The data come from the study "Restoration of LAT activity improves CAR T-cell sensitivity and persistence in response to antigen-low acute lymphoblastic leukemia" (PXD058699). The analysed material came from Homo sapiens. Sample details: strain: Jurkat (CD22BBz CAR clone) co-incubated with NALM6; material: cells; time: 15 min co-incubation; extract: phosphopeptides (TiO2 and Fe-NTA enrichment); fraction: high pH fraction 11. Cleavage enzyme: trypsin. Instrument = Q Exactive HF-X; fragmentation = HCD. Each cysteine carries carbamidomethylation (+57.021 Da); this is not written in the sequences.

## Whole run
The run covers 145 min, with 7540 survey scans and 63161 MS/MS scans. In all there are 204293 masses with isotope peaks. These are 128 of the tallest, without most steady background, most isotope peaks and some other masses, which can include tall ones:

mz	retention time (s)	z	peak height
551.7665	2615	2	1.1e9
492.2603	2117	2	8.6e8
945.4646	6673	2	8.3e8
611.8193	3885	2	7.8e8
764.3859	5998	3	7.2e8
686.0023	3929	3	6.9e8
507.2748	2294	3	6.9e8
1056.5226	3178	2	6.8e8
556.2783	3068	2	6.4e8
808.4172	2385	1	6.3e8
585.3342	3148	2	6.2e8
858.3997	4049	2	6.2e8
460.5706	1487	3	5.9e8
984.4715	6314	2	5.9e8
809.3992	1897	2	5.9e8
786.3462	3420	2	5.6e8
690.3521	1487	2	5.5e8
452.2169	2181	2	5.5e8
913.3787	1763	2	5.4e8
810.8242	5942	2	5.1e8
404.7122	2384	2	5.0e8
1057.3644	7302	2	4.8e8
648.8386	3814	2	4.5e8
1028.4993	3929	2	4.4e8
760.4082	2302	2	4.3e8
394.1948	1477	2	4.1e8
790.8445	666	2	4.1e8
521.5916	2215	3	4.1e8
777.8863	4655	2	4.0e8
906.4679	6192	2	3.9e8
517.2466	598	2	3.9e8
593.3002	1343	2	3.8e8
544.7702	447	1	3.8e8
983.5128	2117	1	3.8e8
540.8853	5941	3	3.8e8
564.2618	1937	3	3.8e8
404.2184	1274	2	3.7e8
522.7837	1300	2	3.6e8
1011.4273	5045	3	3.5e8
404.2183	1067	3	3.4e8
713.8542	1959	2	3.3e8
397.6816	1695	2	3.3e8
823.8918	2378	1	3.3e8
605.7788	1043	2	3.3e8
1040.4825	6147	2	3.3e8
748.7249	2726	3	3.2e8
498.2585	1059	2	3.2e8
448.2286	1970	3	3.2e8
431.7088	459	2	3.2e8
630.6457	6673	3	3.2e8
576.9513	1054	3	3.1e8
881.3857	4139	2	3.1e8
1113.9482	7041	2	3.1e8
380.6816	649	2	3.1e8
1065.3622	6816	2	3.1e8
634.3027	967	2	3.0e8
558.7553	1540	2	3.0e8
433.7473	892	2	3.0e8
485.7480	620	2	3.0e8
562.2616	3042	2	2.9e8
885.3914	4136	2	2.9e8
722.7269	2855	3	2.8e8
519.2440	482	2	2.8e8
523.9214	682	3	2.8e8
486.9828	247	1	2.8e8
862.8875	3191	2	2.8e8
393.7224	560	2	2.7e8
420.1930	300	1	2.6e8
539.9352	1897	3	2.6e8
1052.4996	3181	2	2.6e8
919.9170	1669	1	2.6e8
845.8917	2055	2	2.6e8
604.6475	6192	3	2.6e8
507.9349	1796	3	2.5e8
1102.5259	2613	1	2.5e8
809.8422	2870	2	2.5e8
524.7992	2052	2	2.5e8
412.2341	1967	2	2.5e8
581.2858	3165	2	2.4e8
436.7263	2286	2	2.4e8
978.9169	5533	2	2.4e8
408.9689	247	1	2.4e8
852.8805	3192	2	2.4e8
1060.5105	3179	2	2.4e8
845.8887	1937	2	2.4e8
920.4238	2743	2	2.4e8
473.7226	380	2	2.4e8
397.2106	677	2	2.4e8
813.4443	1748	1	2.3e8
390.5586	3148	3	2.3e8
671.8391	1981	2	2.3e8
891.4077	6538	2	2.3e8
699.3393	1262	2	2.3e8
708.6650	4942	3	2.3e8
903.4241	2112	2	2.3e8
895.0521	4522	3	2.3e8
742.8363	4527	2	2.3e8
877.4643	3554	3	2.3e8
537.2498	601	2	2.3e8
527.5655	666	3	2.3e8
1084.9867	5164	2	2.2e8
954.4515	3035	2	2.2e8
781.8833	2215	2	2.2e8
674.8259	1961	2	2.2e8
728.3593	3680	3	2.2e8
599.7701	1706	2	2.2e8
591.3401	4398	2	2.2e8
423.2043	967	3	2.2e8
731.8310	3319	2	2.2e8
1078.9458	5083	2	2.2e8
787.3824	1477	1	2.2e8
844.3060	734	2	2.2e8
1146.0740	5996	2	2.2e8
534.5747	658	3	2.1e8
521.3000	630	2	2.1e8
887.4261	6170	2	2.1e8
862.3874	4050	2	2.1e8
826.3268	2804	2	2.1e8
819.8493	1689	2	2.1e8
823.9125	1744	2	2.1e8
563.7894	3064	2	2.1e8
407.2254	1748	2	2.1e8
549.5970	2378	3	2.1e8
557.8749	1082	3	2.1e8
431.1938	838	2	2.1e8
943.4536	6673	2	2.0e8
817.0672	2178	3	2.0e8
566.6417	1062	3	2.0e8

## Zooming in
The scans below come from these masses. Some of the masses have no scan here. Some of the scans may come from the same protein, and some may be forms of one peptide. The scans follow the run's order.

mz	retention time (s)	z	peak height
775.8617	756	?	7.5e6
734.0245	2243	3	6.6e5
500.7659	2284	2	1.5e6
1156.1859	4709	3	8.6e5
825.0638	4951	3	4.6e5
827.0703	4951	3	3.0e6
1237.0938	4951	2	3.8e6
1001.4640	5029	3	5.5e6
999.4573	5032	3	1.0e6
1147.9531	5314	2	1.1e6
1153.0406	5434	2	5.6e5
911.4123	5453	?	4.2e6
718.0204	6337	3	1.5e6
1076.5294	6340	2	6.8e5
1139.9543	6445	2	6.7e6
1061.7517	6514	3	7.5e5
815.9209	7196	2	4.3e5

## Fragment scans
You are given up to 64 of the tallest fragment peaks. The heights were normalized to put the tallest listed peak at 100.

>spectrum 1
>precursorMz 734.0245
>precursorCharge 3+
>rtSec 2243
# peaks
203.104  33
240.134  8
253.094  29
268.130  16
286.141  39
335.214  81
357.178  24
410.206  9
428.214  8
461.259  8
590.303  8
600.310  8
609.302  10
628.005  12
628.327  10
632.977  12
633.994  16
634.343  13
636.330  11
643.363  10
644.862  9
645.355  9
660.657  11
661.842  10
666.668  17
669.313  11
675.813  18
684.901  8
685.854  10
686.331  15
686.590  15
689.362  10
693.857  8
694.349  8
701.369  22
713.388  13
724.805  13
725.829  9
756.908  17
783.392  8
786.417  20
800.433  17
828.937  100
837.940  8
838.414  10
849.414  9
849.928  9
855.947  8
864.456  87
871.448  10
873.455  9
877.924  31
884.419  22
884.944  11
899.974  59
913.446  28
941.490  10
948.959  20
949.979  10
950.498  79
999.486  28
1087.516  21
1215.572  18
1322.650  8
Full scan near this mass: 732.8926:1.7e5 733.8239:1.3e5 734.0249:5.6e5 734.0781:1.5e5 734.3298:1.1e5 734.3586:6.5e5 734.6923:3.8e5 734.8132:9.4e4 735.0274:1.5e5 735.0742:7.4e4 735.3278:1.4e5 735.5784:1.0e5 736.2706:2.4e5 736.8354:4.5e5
Possible peptides:
1. TTTAAGSSHSR(+6)PGVPVEGS(ph)PGR(+6) | almost certain
Source protein: Metal transporter CNNM3 (CNNM3, Q8NE01)
Peaks accounted for: 203.104 = b2 | 286.141 = b3-H2O | 335.214 = y3 | 357.178 = b4-H2O | 428.214 = b5-H2O | 461.259 = y5-H3PO4 | 590.303 = y6-H3PO4 | 609.302 = b13(2+) | 632.977 = y19(3+) | 644.862 = y13-H3PO4(2+) | 689.362 = y7-H3PO4 | 693.857 = y13(2+) | 701.369 = p-H3PO4(3+) | 713.388 = y14-H3PO4(2+) | 756.908 = b16(2+) | 786.417 = y8-H3PO4 | 800.433 = y16-H3PO4(2+) | 828.937 = y17-H3PO4(2+) | 849.414 = y16(2+) | 849.928 = b18(2+) | 864.456 = y18-H3PO4(2+) | 877.924 = y17(2+) | 899.974 = y19-H3PO4(2+) | 913.446 = y18(2+) | 948.959 = y19(2+) | 950.498 = y20-H3PO4(2+) | 999.486 = y20(2+)

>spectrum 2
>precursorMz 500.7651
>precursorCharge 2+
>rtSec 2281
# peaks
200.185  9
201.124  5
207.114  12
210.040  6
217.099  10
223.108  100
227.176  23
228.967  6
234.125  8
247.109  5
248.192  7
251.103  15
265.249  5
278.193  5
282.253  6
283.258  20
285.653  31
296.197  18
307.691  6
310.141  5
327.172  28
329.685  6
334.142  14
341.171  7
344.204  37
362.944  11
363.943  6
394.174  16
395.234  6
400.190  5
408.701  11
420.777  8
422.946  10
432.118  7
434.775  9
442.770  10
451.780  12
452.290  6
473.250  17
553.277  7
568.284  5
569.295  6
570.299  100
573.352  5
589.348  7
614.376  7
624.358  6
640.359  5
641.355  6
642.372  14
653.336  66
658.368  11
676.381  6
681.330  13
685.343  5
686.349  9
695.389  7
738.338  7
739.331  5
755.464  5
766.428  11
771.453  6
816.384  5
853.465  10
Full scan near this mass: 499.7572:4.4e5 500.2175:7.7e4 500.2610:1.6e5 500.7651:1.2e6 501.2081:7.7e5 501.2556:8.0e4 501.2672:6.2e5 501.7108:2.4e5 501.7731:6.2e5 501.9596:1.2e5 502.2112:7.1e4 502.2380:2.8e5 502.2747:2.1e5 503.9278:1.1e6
Possible peptides:
1. FSATEVTNK(+4) | about even
Source protein: Cell cycle and apoptosis regulator protein 2 (CCAR2, Q8N163), if the peptide is right
Peaks accounted for: 207.114 = a2 | 217.099 = b2-H2O | 695.389 = y6 | 766.428 = y7 | 853.465 = y8

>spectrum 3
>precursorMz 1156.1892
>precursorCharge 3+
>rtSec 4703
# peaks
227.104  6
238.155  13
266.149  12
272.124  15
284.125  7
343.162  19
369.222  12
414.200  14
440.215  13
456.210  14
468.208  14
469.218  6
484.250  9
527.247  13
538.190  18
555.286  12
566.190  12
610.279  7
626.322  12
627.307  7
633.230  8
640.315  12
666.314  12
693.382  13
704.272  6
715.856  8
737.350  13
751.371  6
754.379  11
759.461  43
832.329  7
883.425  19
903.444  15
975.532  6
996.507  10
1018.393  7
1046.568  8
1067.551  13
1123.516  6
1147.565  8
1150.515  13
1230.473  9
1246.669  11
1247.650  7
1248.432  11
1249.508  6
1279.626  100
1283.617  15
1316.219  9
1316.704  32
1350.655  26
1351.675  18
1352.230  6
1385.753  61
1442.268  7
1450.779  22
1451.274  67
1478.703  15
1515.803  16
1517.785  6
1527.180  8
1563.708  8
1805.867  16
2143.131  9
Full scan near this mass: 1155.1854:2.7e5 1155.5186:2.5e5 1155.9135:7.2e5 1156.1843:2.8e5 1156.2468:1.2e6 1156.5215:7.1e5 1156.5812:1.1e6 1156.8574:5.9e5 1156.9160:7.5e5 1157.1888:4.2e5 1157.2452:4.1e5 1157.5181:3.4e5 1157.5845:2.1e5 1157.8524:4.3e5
Possible peptides:
1. AAEAAPPT(ph)QEAQGETEPTEQAPDALEQAADTSR(+6) | more likely than not
2. AAEAAPPTQEAQGET(ph)EPTEQAPDALEQAADTSR(+6) | less likely
These differ only in where the modification sits.
Source protein: Cell cycle and apoptosis regulator protein 2 (CCAR2, Q8N163)
Peaks accounted for under the best match: 266.149 = internal-APP | 272.124 = b3 | 284.125 = internal-APD | 343.162 = b4 | 369.222 = y3 | 414.200 = b5 | 456.210 = internal-PTEQ | 484.250 = y4 | 527.247 = internal-PTEQA | 555.286 = y5 | 626.322 = y6 | 633.230 = internal-PPT(ph)QE | 640.315 = y12(2+) | 704.272 = internal-PPT(ph)QEA | 737.350 = y7-NH3 | 754.379 = y7 | 883.425 = y8 | 903.444 = y17(2+) | 996.507 = y9 | 1067.551 = y10 | 1123.516 = p-H3PO4(3+) | 1150.515 = p-NH3(3+) | 1279.626 = y12 | 1350.655 = y13 | 1478.703 = y14 | 1527.180 = y28(2+) | 1563.708 = b16-H3PO4 | 1805.867 = y17

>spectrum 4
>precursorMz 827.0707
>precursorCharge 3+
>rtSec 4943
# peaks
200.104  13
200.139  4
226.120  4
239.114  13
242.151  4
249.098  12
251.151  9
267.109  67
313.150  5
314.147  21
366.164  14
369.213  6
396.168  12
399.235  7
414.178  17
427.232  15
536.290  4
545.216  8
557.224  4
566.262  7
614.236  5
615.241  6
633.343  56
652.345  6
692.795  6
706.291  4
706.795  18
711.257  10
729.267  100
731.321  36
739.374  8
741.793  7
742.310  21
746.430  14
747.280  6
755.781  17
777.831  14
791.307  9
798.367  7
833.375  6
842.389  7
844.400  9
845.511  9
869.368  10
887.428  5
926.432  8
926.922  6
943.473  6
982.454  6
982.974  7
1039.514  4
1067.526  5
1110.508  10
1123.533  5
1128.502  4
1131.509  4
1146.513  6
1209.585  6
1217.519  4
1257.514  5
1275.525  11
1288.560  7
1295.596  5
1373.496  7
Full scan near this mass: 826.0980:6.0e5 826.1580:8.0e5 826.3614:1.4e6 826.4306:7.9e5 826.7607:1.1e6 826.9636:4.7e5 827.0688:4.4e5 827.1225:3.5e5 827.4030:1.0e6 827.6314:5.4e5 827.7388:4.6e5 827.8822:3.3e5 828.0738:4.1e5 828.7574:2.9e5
Possible peptides:
1. AQNLPQSPENTDLQVIPGSQT(ph)R(+6) | about even
2. AQNLPQSPENTDLQVIPGS(ph)QTR(+6) | about even
These differ only in where the modification sits.
Source protein: Metal transporter CNNM3 (CNNM3, Q8NE01)
Peaks accounted for under the best match: 200.104 = b2 | 313.150 = internal-PQS | 314.147 = b3 | 366.164 = y6(2+) | 399.235 = a4 | 427.232 = b4 | 536.290 = y5-H3PO4 | 557.224 = internal-PENTD | 633.343 = y6-H3PO4 | 652.345 = b6 | 731.321 = y6 | 739.374 = b7 | 746.430 = y7-H3PO4 | 844.400 = y7 | 943.473 = y8 | 1295.596 = b12

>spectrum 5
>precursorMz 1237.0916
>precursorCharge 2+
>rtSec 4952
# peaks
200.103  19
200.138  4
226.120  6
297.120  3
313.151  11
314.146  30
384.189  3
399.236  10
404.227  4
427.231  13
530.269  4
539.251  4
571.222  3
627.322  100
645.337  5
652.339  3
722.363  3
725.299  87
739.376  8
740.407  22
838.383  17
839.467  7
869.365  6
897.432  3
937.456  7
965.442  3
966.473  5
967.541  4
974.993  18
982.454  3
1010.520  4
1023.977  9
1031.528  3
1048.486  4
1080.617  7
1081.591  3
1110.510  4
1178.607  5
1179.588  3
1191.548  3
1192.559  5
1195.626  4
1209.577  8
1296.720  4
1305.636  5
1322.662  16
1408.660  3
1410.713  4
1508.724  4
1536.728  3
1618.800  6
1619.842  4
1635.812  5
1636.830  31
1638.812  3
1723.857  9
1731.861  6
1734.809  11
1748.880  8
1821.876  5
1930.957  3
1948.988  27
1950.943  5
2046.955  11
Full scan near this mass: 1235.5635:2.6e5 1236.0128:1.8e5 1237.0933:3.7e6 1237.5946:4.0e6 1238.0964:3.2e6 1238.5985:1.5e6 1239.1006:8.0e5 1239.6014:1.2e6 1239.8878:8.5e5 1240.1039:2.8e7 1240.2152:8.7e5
Possible peptides:
1. AQNLPQSPENTDLQVIPGS(ph)QTR | highly likely
Source protein: Metal transporter CNNM3 (CNNM3, Q8NE01)
Peaks accounted for: 200.103 = b2 | 226.120 = internal-PQ | 297.120 = b3-NH3 | 313.151 = internal-PQS | 314.146 = b3 | 399.236 = a4 | 404.227 = y3 | 427.231 = b4 | 530.269 = y5-H3PO4 | 539.251 = internal-PQSPE | 571.222 = y4 | 627.322 = y6-H3PO4 | 652.339 = b6 | 725.299 = y6 | 739.376 = b7 | 740.407 = y7-H3PO4 | 838.383 = y7 | 839.467 = y8-H3PO4 | 937.456 = y8 | 967.541 = y9-H3PO4 | 974.993 = y18-H3PO4(2+) | 1023.977 = y18(2+) | 1031.528 = y19-H3PO4(2+) | 1048.486 = y9-NH3 | 1080.617 = y10-H3PO4 | 1178.607 = y10 | 1192.559 = y21-H2O(2+) | 1195.626 = y11-H3PO4 | 1408.660 = b13 | 1508.724 = y13 | 1536.728 = b14 | 1618.800 = b15-NH3 | 1635.812 = b15 | 1636.830 = y15-H3PO4 | 1723.857 = y16-H3PO4 | 1731.861 = b16-NH3 | 1734.809 = y15 | 1748.880 = b16 | 1948.988 = y18-H3PO4 | 2046.955 = y18

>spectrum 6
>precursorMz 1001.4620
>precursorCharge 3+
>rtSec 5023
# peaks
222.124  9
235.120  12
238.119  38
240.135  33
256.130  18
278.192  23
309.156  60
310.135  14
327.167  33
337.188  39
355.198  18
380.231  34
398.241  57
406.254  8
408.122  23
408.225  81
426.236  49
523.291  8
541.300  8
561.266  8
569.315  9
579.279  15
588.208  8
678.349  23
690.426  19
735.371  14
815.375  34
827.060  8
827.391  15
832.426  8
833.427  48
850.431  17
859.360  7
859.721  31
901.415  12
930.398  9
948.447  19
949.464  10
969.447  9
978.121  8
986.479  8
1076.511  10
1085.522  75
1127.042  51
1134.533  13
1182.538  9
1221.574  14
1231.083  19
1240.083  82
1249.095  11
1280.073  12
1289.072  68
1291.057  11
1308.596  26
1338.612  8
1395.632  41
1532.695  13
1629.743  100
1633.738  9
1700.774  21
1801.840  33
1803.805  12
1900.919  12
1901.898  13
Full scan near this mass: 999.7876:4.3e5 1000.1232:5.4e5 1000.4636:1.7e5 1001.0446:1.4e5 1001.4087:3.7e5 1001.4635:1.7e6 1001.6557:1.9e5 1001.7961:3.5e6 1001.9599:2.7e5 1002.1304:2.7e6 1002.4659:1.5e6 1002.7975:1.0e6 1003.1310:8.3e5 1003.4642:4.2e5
Possible peptides:
1. APASVPET(ph)PTAVTAPHSSSWDTYYQPR(+6) | almost certain
Source protein: Phosphatidylserine lipase ABHD16A (ABHD16A, O95870)
Peaks accounted for: 222.124 = b3-H2O | 235.120 = internal-PH | 238.119 = internal-PAS-H2O | 240.135 = b3 | 256.130 = internal-PAS | 278.192 = y2 | 309.156 = b4-H2O | 327.167 = b4 | 355.198 = internal-PASV | 398.241 = a5 | 406.254 = y3 | 408.225 = b5-H2O | 426.236 = b5 | 523.291 = b6 | 541.300 = internal-PTAVTA | 569.315 = y4 | 735.371 = b8-H3PO4 | 815.375 = y13(2+) | 832.426 = b9-H3PO4 | 833.427 = y6 | 901.415 = y15(2+) | 930.398 = b9 | 948.447 = y7 | 986.479 = y17(2+) | 1076.511 = y19-H2O(2+) | 1085.522 = y19(2+) | 1127.042 = y20-H3PO4(2+) | 1134.533 = y8 | 1221.574 = y9 | 1240.083 = y22-H3PO4(2+) | 1280.073 = y22-H2O(2+) | 1289.072 = y22(2+) | 1308.596 = y10 | 1338.612 = y23(2+) | 1395.632 = y11 | 1532.695 = y12 | 1629.743 = y13 | 1700.774 = y14 | 1801.840 = y15 | 1900.919 = y16

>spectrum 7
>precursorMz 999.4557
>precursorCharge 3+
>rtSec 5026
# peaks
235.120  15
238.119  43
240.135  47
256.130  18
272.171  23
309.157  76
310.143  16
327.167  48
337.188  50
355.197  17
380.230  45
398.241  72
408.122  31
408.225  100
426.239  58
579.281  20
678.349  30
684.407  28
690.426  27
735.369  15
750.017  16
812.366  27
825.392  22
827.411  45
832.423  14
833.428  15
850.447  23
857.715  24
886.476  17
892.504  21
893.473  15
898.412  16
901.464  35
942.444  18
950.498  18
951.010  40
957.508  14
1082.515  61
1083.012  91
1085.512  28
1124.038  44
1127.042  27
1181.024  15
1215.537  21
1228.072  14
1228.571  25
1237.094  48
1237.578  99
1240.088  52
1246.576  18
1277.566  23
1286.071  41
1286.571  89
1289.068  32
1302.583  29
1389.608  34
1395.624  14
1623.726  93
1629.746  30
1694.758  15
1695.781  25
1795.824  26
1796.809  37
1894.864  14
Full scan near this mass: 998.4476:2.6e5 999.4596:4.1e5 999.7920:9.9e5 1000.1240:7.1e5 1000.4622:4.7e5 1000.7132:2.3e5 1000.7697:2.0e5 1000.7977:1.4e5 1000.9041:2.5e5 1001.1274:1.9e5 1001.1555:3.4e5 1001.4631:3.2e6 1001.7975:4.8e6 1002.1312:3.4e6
Against scan 6, this peptide measures about 6.02 Da lighter. Recurring here: scan 6's b3, b4 and b5. Moved by the same mass: scan 6's y2 to 272.171, y6 to 827.411, y7 to 942.444, y9 to 1215.537, y11 to 1389.608.
Possible peptides:
1. APASVPET(ph)PTAVTAPHSSSWDTYYQPR | almost certain
Source protein: Phosphatidylserine lipase ABHD16A (ABHD16A, O95870)
Peaks accounted for: 235.120 = internal-PH | 238.119 = internal-PAS-H2O | 240.135 = b3 | 256.130 = internal-PAS | 272.171 = y2 | 309.157 = b4-H2O | 327.167 = b4 | 355.197 = internal-PASV | 398.241 = a5 | 408.122 = internal-PET(ph) | 408.225 = b5-H2O | 426.239 = b5 | 735.369 = b8-H3PO4 | 812.366 = y13(2+) | 827.411 = y6 | 832.423 = b9-H3PO4 | 833.428 = b9-H3PO4 iso1 | 898.412 = y15(2+) | 942.444 = y7 | 1082.515 = y19(2+) | 1083.012 = y19(2+) iso1 | 1124.038 = y20-H3PO4(2+) | 1215.537 = y9 | 1237.094 = y22-H3PO4(2+) | 1277.566 = y22-NH3(2+) | 1286.071 = y22(2+) | 1286.571 = y22(2+) iso1 | 1302.583 = b13 | 1389.608 = y11 | 1623.726 = y13 | 1694.758 = b17 | 1795.824 = y15 | 1894.864 = y16

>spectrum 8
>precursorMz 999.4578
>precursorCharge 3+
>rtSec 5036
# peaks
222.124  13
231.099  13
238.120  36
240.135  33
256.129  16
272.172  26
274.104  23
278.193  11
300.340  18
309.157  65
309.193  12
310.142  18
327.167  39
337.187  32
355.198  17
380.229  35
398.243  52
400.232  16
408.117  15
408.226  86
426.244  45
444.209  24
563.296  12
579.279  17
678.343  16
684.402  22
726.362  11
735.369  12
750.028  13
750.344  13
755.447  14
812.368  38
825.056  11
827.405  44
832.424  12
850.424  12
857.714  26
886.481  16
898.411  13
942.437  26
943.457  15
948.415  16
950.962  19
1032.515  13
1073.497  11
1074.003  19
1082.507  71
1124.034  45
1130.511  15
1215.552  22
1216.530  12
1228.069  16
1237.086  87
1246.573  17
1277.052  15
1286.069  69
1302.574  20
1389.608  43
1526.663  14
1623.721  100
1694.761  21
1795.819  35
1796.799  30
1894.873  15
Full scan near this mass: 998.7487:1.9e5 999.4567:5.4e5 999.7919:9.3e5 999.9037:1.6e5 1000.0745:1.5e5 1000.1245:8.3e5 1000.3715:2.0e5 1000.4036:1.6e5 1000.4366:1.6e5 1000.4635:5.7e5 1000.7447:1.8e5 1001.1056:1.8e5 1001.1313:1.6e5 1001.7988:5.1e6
The same precursor as scan 7 and at about the same time. Shared peaks include scan 7's y11, y13, y13(2+), y15, y15(2+), y16, y19(2+) and y22(2+).
Possible peptides:
1. APASVPET(ph)PTAVTAPHSSSWDTYYQPR | highly likely
Source protein: Phosphatidylserine lipase ABHD16A (ABHD16A, O95870)
Peaks accounted for: 222.124 = b3-H2O | 238.120 = internal-PAS-H2O | 240.135 = b3 | 256.129 = internal-PAS | 272.172 = y2 | 309.157 = b4-H2O | 327.167 = b4 | 355.198 = internal-PASV | 400.232 = y3 | 408.117 = internal-PET(ph) | 408.226 = b5-H2O | 563.296 = y4 | 726.362 = y5 | 735.369 = b8-H3PO4 | 812.368 = y13(2+) | 827.405 = y6 | 832.424 = b9-H3PO4 | 898.411 = y15(2+) | 942.437 = y7 | 1073.497 = y19-H2O(2+) | 1074.003 = y19-NH3(2+) | 1082.507 = y19(2+) | 1124.034 = y20-H3PO4(2+) | 1215.552 = y9 | 1237.086 = y22-H3PO4(2+) | 1277.052 = y22-H2O(2+) | 1286.069 = y22(2+) | 1389.608 = y11 | 1526.663 = y12 | 1623.721 = y13 | 1694.761 = b17 | 1795.819 = y15 | 1894.873 = y16

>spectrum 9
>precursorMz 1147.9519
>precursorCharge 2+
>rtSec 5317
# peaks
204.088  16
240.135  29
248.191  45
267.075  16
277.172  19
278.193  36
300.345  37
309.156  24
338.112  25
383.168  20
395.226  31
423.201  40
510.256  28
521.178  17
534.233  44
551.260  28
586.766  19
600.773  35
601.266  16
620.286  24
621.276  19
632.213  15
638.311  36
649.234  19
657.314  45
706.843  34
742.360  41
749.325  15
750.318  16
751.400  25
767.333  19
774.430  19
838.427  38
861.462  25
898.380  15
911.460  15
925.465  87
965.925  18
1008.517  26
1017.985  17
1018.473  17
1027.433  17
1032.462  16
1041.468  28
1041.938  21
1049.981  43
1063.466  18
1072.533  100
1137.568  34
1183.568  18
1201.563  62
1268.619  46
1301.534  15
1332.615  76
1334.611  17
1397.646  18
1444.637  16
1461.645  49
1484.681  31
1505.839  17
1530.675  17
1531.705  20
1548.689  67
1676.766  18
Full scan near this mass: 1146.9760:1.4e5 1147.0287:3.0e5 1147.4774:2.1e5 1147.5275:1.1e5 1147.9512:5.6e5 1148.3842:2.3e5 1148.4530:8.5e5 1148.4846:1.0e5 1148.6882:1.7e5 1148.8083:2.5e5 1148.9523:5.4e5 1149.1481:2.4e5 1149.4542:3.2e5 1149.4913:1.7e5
Possible peptides:
1. S(ph)VAS(ph)NQSEMEFSSLQDM(ox)PK(+4) | almost certain
Source protein: Cell cycle and apoptosis regulator protein 2 (CCAR2, Q8N163)
Peaks accounted for: 240.135 = b3-H3PO4 | 248.191 = y2 | 267.075 = b2 | 338.112 = b3 | 395.226 = y3 | 510.256 = y4 | 521.178 = b5-H3PO4 | 621.276 = y5-NH3 | 638.311 = y5 | 649.234 = b6-H3PO4 | 751.400 = y6 | 774.430 = y7-CH4SO | 838.427 = y7 | 861.462 = y8-CH4SO | 925.465 = y8 | 965.925 = y17-H3PO4(2+) | 1072.533 = y9 | 1137.568 = y10-CH4SO | 1183.568 = y10-H2O | 1201.563 = y10 | 1268.619 = y11-CH4SO | 1332.615 = y11 | 1444.637 = y12-NH3 | 1461.645 = y12 | 1530.675 = y13-H2O | 1548.689 = y13 | 1676.766 = y14

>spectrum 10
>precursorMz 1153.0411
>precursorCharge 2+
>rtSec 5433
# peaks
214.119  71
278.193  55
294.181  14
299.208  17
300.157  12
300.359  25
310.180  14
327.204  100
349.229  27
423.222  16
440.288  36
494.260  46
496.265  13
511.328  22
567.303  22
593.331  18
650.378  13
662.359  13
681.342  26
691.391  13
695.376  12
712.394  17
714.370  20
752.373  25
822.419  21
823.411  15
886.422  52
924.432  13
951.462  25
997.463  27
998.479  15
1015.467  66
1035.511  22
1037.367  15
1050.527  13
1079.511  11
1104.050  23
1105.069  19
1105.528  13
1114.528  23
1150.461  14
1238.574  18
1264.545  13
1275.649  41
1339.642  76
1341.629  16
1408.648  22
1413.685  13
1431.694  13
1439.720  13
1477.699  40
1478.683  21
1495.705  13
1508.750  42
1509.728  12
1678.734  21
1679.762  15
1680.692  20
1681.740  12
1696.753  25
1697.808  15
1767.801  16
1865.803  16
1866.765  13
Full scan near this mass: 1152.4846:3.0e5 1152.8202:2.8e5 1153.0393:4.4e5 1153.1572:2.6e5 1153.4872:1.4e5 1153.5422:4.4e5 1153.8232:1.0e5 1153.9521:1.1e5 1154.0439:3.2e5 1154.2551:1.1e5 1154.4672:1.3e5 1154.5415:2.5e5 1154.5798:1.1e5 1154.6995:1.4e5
Possible peptides:
1. NVLLANSSS(ph)PQVEGDFAM(ox)APR(+6) | highly likely
2. NVLLANSS(ph)SPQVEGDFAM(ox)APR(+6) | less likely
These differ only in where the modification sits.
Source protein: Protein angel homolog 1 (ANGEL1, Q9UNK9)
Peaks accounted for under the best match: 214.119 = b2 | 278.193 = y2 | 299.208 = a3 | 310.180 = b3-NH3 | 327.204 = b3 | 349.229 = y3 | 440.288 = b4 | 496.265 = y4 | 511.328 = b5 | 567.303 = y5 | 650.378 = y6-CH4SO | 695.376 = b7-NH3 | 712.394 = b7 | 714.370 = y6 | 822.419 = y8-CH4SO | 886.422 = y8 | 951.462 = y9-CH4SO | 997.463 = y9-H2O | 1015.467 = y9 | 1050.527 = y10-CH4SO | 1104.050 = p-H3PO4(2+) | 1114.528 = y10 | 1275.649 = y12-CH4SO | 1339.642 = y12 | 1408.648 = y13-H3PO4 | 1495.705 = y14-H3PO4 | 1680.692 = y15 | 1696.753 = y16-H3PO4 | 1767.801 = y17-H3PO4 | 1865.803 = y17

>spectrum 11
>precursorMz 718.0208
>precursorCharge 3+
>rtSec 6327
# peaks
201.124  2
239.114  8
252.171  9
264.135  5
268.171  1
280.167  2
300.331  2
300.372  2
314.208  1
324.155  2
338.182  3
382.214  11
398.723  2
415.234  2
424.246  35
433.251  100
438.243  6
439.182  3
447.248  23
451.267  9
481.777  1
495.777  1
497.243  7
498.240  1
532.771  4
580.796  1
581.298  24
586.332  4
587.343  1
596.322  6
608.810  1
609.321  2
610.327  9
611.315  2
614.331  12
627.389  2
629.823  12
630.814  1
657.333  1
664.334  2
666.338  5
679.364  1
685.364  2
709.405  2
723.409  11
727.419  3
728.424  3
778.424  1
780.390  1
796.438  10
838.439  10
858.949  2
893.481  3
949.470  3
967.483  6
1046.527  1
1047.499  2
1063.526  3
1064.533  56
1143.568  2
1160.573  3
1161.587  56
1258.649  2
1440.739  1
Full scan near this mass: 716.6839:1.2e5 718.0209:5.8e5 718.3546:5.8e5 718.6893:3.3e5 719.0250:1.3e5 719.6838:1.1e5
Possible peptides:
1. HTVLYIS(ph)PPPEDLLDNSR(+6) | almost certain
Source protein: Isoform D of Nuclear factor of activated T-cells 5 (NFAT5, O94916-4) (or a close relative)
Peaks accounted for: 201.124 = internal-TV | 239.114 = b2 | 268.171 = y2 | 314.208 = internal-TVL | 324.155 = internal-PPE | 338.182 = b3 | 382.214 = y3 | 398.723 = b7-H3PO4(2+) | 439.182 = internal-PPED | 447.248 = b8-H3PO4(2+) | 451.267 = b4 | 495.777 = b9-H3PO4(2+) | 497.243 = y4 | 532.771 = y9(2+) | 581.298 = y10(2+) | 586.332 = a5 | 596.322 = b5-H2O | 610.327 = y5 | 614.331 = b5 | 629.823 = y11(2+) | 664.334 = y12-H3PO4(2+) | 666.338 = b12-H3PO4(2+) | 685.364 = p-H3PO4(3+) | 709.405 = b6-H2O | 723.409 = y6 | 727.419 = b6 | 796.438 = b7-H3PO4 | 838.439 = y7 | 858.949 = y15-H3PO4(2+) | 893.481 = b8-H3PO4 | 949.470 = y8-H2O | 967.483 = y8 | 1046.527 = y9-H2O | 1047.499 = y9-NH3 | 1064.533 = y9 | 1143.568 = y10-H2O | 1161.587 = y10 | 1258.649 = y11 | 1440.739 = y13-H3PO4

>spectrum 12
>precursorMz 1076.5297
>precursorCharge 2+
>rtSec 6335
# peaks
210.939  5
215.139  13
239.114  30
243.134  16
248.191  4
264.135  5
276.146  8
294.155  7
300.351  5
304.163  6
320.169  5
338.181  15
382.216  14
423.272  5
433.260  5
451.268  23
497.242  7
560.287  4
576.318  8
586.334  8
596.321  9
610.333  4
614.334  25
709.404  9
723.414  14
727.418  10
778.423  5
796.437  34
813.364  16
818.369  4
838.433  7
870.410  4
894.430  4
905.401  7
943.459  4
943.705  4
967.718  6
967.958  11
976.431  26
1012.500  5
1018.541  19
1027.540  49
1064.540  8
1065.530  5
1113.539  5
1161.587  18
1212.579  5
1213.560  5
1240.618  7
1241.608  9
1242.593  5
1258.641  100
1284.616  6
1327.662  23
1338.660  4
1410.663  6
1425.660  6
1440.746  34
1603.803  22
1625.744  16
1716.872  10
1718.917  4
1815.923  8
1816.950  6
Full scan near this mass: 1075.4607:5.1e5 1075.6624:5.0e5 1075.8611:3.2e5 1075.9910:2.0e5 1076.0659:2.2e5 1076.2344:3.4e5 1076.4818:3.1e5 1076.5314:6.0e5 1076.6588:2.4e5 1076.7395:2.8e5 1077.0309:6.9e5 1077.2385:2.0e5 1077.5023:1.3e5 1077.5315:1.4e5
Same neutral mass as scan 11, at another charge and at about the same time. Recurring here: scan 11's y3, y4, y5, y6, y7, y9, y10 and y11.
Possible peptides:
1. HTVLYIS(ph)PPPEDLLDNSR(+6) | almost certain
Source protein: Isoform D of Nuclear factor of activated T-cells 5 (NFAT5, O94916-4) (or a close relative)
Peaks accounted for: 239.114 = b2 | 320.169 = b3-H2O | 338.181 = b3 | 382.216 = y3 | 423.272 = a4 | 433.260 = b4-H2O | 451.268 = b4 | 497.242 = y4 | 586.334 = a5 | 596.321 = b5-H2O | 610.333 = y5 | 614.334 = b5 | 709.404 = b6-H2O | 723.414 = y6 | 727.418 = b6 | 796.437 = b7-H3PO4 | 838.433 = y7 | 894.430 = b7 | 1027.540 = p-H3PO4(2+) | 1064.540 = y9 | 1161.587 = y10 | 1240.618 = y11-H2O | 1241.608 = y11-NH3 | 1258.641 = y11 | 1327.662 = y12-H3PO4 | 1425.660 = y12 | 1440.746 = y13-H3PO4 | 1603.803 = y14-H3PO4 | 1716.872 = y15-H3PO4

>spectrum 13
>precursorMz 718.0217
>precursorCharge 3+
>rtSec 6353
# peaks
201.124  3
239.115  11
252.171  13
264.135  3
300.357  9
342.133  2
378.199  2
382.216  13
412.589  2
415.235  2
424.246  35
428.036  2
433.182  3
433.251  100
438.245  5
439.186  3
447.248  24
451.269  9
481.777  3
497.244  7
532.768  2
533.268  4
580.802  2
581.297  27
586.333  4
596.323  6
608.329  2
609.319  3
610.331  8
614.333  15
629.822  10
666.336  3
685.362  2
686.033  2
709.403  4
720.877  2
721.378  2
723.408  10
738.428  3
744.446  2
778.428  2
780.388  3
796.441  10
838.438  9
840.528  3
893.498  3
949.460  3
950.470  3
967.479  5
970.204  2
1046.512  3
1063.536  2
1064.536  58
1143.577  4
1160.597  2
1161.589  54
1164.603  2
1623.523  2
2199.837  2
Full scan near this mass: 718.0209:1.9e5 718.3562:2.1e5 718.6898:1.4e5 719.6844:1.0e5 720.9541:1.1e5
The same neutral mass as scan 12, at another charge and at about the same time. Recurring here: that scan's b5, y3, y4, y5, y6, y7, y9 and y10.
Possible peptides:
1. HTVLYIS(ph)PPPEDLLDNSR(+6) | almost certain
Source protein: Isoform D of Nuclear factor of activated T-cells 5 (NFAT5, O94916-4) (or a close relative)
Peaks accounted for: 201.124 = internal-TV | 239.115 = b2 | 342.133 = internal-PED | 382.216 = y3 | 433.251 = b4-H2O | 439.186 = internal-PPED | 447.248 = b8-H3PO4(2+) | 451.269 = b4 | 497.244 = y4 | 532.768 = y9(2+) | 581.297 = y10(2+) | 586.333 = a5 | 596.323 = b5-H2O | 610.331 = y5 | 614.333 = b5 | 629.822 = y11(2+) | 666.336 = b12-H3PO4(2+) | 685.362 = p-H3PO4(3+) | 709.403 = b6-H2O | 720.877 = y13-H3PO4(2+) | 721.378 = y13-H3PO4(2+) iso1 | 723.408 = y6 | 796.441 = b7-H3PO4 | 838.438 = y7 | 893.498 = b8-H3PO4 | 949.460 = y8-H2O | 950.470 = y8-H2O iso1 | 967.479 = y8 | 1046.512 = y9-H2O | 1064.536 = y9 | 1143.577 = y10-H2O | 1161.589 = y10

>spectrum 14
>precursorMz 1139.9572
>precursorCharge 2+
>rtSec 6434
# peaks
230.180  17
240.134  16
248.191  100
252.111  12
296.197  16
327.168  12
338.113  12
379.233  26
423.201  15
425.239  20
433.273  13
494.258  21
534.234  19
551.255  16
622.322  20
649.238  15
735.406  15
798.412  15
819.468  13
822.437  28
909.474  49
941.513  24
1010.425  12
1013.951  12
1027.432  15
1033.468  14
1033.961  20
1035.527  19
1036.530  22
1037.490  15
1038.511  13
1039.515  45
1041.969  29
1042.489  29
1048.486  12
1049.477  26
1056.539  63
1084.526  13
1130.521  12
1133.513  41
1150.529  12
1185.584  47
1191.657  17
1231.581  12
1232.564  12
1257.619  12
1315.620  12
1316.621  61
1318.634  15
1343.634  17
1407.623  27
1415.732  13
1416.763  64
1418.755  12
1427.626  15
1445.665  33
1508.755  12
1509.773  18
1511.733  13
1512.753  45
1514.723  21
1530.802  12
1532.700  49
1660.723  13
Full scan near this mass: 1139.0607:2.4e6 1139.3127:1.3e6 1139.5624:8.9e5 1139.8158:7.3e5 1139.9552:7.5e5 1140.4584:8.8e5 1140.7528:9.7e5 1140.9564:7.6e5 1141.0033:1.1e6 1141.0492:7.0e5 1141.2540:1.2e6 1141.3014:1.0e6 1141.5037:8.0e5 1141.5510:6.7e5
Relative to scan 9, the neutral mass is about 15.99 Da lighter. The peaks in common include that scan's b3 and y2. Moved by the same mass: scan 9's y3 to 379.233, y4 to 494.258, y5 to 622.322, y6 to 735.406, y7 to 822.437.
Possible peptides:
1. S(ph)VAS(ph)NQSEMEFSSLQDMPK(+4) | almost certain
Source protein: Cell cycle and apoptosis regulator protein 2 (CCAR2, Q8N163)
Peaks accounted for: 230.180 = y2-H2O | 240.134 = b3-H3PO4 | 248.191 = y2 | 338.113 = b3 | 379.233 = y3 | 494.258 = y4 | 622.322 = y5 | 649.238 = b6-H3PO4 | 735.406 = y6 | 822.437 = y7 | 909.474 = y8 | 1039.515 = y9-NH3 | 1056.539 = y9 | 1185.584 = y10 | 1316.621 = y11 | 1445.665 = y12 | 1532.700 = y13

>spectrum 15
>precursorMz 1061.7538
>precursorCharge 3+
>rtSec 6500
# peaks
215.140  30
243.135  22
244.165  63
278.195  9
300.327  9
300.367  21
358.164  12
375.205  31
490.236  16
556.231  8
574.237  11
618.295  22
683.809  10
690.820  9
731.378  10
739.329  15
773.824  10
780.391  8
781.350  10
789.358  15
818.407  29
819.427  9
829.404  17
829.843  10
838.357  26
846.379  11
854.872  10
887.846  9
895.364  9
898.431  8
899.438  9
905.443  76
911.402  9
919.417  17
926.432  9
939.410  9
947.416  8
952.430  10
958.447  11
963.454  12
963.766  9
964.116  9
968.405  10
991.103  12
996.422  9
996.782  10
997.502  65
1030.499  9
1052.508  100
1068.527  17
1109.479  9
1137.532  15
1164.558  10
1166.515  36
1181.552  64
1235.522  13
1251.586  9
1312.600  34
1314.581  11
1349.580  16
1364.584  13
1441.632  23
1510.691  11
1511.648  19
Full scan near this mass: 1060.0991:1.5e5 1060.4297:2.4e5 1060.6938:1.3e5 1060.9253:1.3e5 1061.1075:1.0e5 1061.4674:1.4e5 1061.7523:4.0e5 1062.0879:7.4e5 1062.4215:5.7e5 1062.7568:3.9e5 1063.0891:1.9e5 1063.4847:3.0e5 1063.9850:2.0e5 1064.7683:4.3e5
Possible peptides:
1. LEDSEVRS(ph)VAS(ph)NQS(ph)EMEFSSLQDMPK | highly likely
Source protein: Cell cycle and apoptosis regulator protein 2 (CCAR2, Q8N163)
Peaks accounted for: 215.140 = a2 | 243.135 = b2 | 244.165 = y2 | 358.164 = b3 | 375.205 = y3 | 490.236 = y4 | 556.231 = b5-H2O | 574.237 = b5 | 618.295 = y5 | 731.378 = y6 | 739.329 = b13-H3PO4(2+) | 818.407 = y7 | 829.404 = b7 | 898.431 = b8-H3PO4 | 899.438 = b8-H3PO4 iso1 | 905.443 = y8 | 968.405 = a8 | 996.422 = b8 | 997.502 = b9-H3PO4 | 1052.508 = y9 | 1068.527 = b10-H3PO4 | 1166.515 = b10 | 1181.552 = y10 | 1235.522 = b11-H3PO4 | 1312.600 = y11 | 1349.580 = b12-H3PO4 | 1441.632 = y12

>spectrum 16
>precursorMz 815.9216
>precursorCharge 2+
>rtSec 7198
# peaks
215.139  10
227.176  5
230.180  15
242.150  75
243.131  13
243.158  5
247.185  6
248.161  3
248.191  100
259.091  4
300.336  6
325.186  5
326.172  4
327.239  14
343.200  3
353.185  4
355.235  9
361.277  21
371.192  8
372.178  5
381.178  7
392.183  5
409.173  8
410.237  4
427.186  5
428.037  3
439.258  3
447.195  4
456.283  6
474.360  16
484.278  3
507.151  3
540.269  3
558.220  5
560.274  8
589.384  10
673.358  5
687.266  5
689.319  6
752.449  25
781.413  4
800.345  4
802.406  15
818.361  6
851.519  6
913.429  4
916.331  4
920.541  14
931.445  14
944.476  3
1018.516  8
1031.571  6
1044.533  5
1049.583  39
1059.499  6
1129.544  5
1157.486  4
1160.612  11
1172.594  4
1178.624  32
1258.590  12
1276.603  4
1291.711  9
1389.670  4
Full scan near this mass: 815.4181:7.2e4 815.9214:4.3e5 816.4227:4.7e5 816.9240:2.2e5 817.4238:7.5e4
Possible peptides:
1. AGLLEES(ph)VYDLLPK(+4) | almost certain
Source protein: Isoform D of Nuclear factor of activated T-cells 5 (NFAT5, O94916-4) (or a close relative)
Peaks accounted for: 227.176 = internal-LL | 230.180 = y2-H2O | 242.150 = b3 | 248.191 = y2 | 259.091 = internal-EE | 327.239 = a4 | 355.235 = b4 | 361.277 = y3 | 372.178 = internal-LEE | 392.183 = internal-YDL | 439.258 = internal-DLLP | 456.283 = a5 | 474.360 = y4 | 484.278 = b5 | 589.384 = y5 | 752.449 = y6 | 781.413 = b8-H3PO4 | 851.519 = y7 | 920.541 = y8-H3PO4 | 944.476 = b9-H3PO4 | 1018.516 = y8 | 1049.583 = y9-H3PO4 | 1059.499 = b10-H3PO4 | 1129.544 = y9-H2O | 1157.486 = b10 | 1172.594 = b11-H3PO4 | 1178.624 = y10-H3PO4 | 1258.590 = y10-H2O | 1276.603 = y10 | 1291.711 = y11-H3PO4

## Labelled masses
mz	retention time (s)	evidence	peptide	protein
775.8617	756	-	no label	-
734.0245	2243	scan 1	TTTAAGSSHSR(+6)PGVPVEGS(ph)PGR(+6)	CNNM3
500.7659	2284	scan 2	FSATEVTNK(+4) (only a guess)	CCAR2, if the peptide is right
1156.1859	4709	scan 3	AAEAAPPT(ph)QEAQGETEPTEQAPDALEQAADTSR(+6) (site uncertain)	CCAR2
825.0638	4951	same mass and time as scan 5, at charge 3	AQNLPQSPENTDLQVIPGS(ph)QTR	CNNM3
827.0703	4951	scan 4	AQNLPQSPENTDLQVIPGSQT(ph)R(+6) (site uncertain)	CNNM3
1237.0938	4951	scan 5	AQNLPQSPENTDLQVIPGS(ph)QTR	CNNM3
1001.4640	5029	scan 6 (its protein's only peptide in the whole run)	APASVPET(ph)PTAVTAPHSSSWDTYYQPR(+6)	ABHD16A (rests on one peptide)
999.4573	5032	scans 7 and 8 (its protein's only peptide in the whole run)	APASVPET(ph)PTAVTAPHSSSWDTYYQPR	ABHD16A (rests on one peptide)
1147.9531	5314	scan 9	S(ph)VAS(ph)NQSEMEFSSLQDM(ox)PK(+4)	CCAR2
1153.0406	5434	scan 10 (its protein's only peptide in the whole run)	NVLLANSSS(ph)PQVEGDFAM(ox)APR(+6) (site uncertain)	ANGEL1 (rests on one peptide)
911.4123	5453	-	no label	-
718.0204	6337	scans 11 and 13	HTVLYIS(ph)PPPEDLLDNSR(+6)	NFAT5 (or a close relative)
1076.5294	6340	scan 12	HTVLYIS(ph)PPPEDLLDNSR(+6)	NFAT5 (or a close relative)
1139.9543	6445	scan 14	S(ph)VAS(ph)NQSEMEFSSLQDMPK(+4)	CCAR2
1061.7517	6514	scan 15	LEDSEVRS(ph)VAS(ph)NQS(ph)EMEFSSLQDMPK	CCAR2
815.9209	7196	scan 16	AGLLEES(ph)VYDLLPK(+4)	NFAT5 (or a close relative)

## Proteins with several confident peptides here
- Scans 1, 4 and 5: 2 peptides of Metal transporter CNNM3 (CNNM3, Q8NE01). These scans cover residues 655-676 and 682-703 of its 707 residues.
- Scans 3, 9, 14 and 15: 3 peptides of Cell cycle and apoptosis regulator protein 2 (CCAR2, Q8N163). These scans cover residues 447-479 and 668-693 of its 923 residues. Scan 2 may belong here too.
- Scans 11, 12, 13 and 16: 2 peptides of Isoform D of Nuclear factor of activated T-cells 5 (NFAT5, O94916-4). These scans cover residues 38-51 and 157-174 of its 1548 residues. Each could also come from a close relative.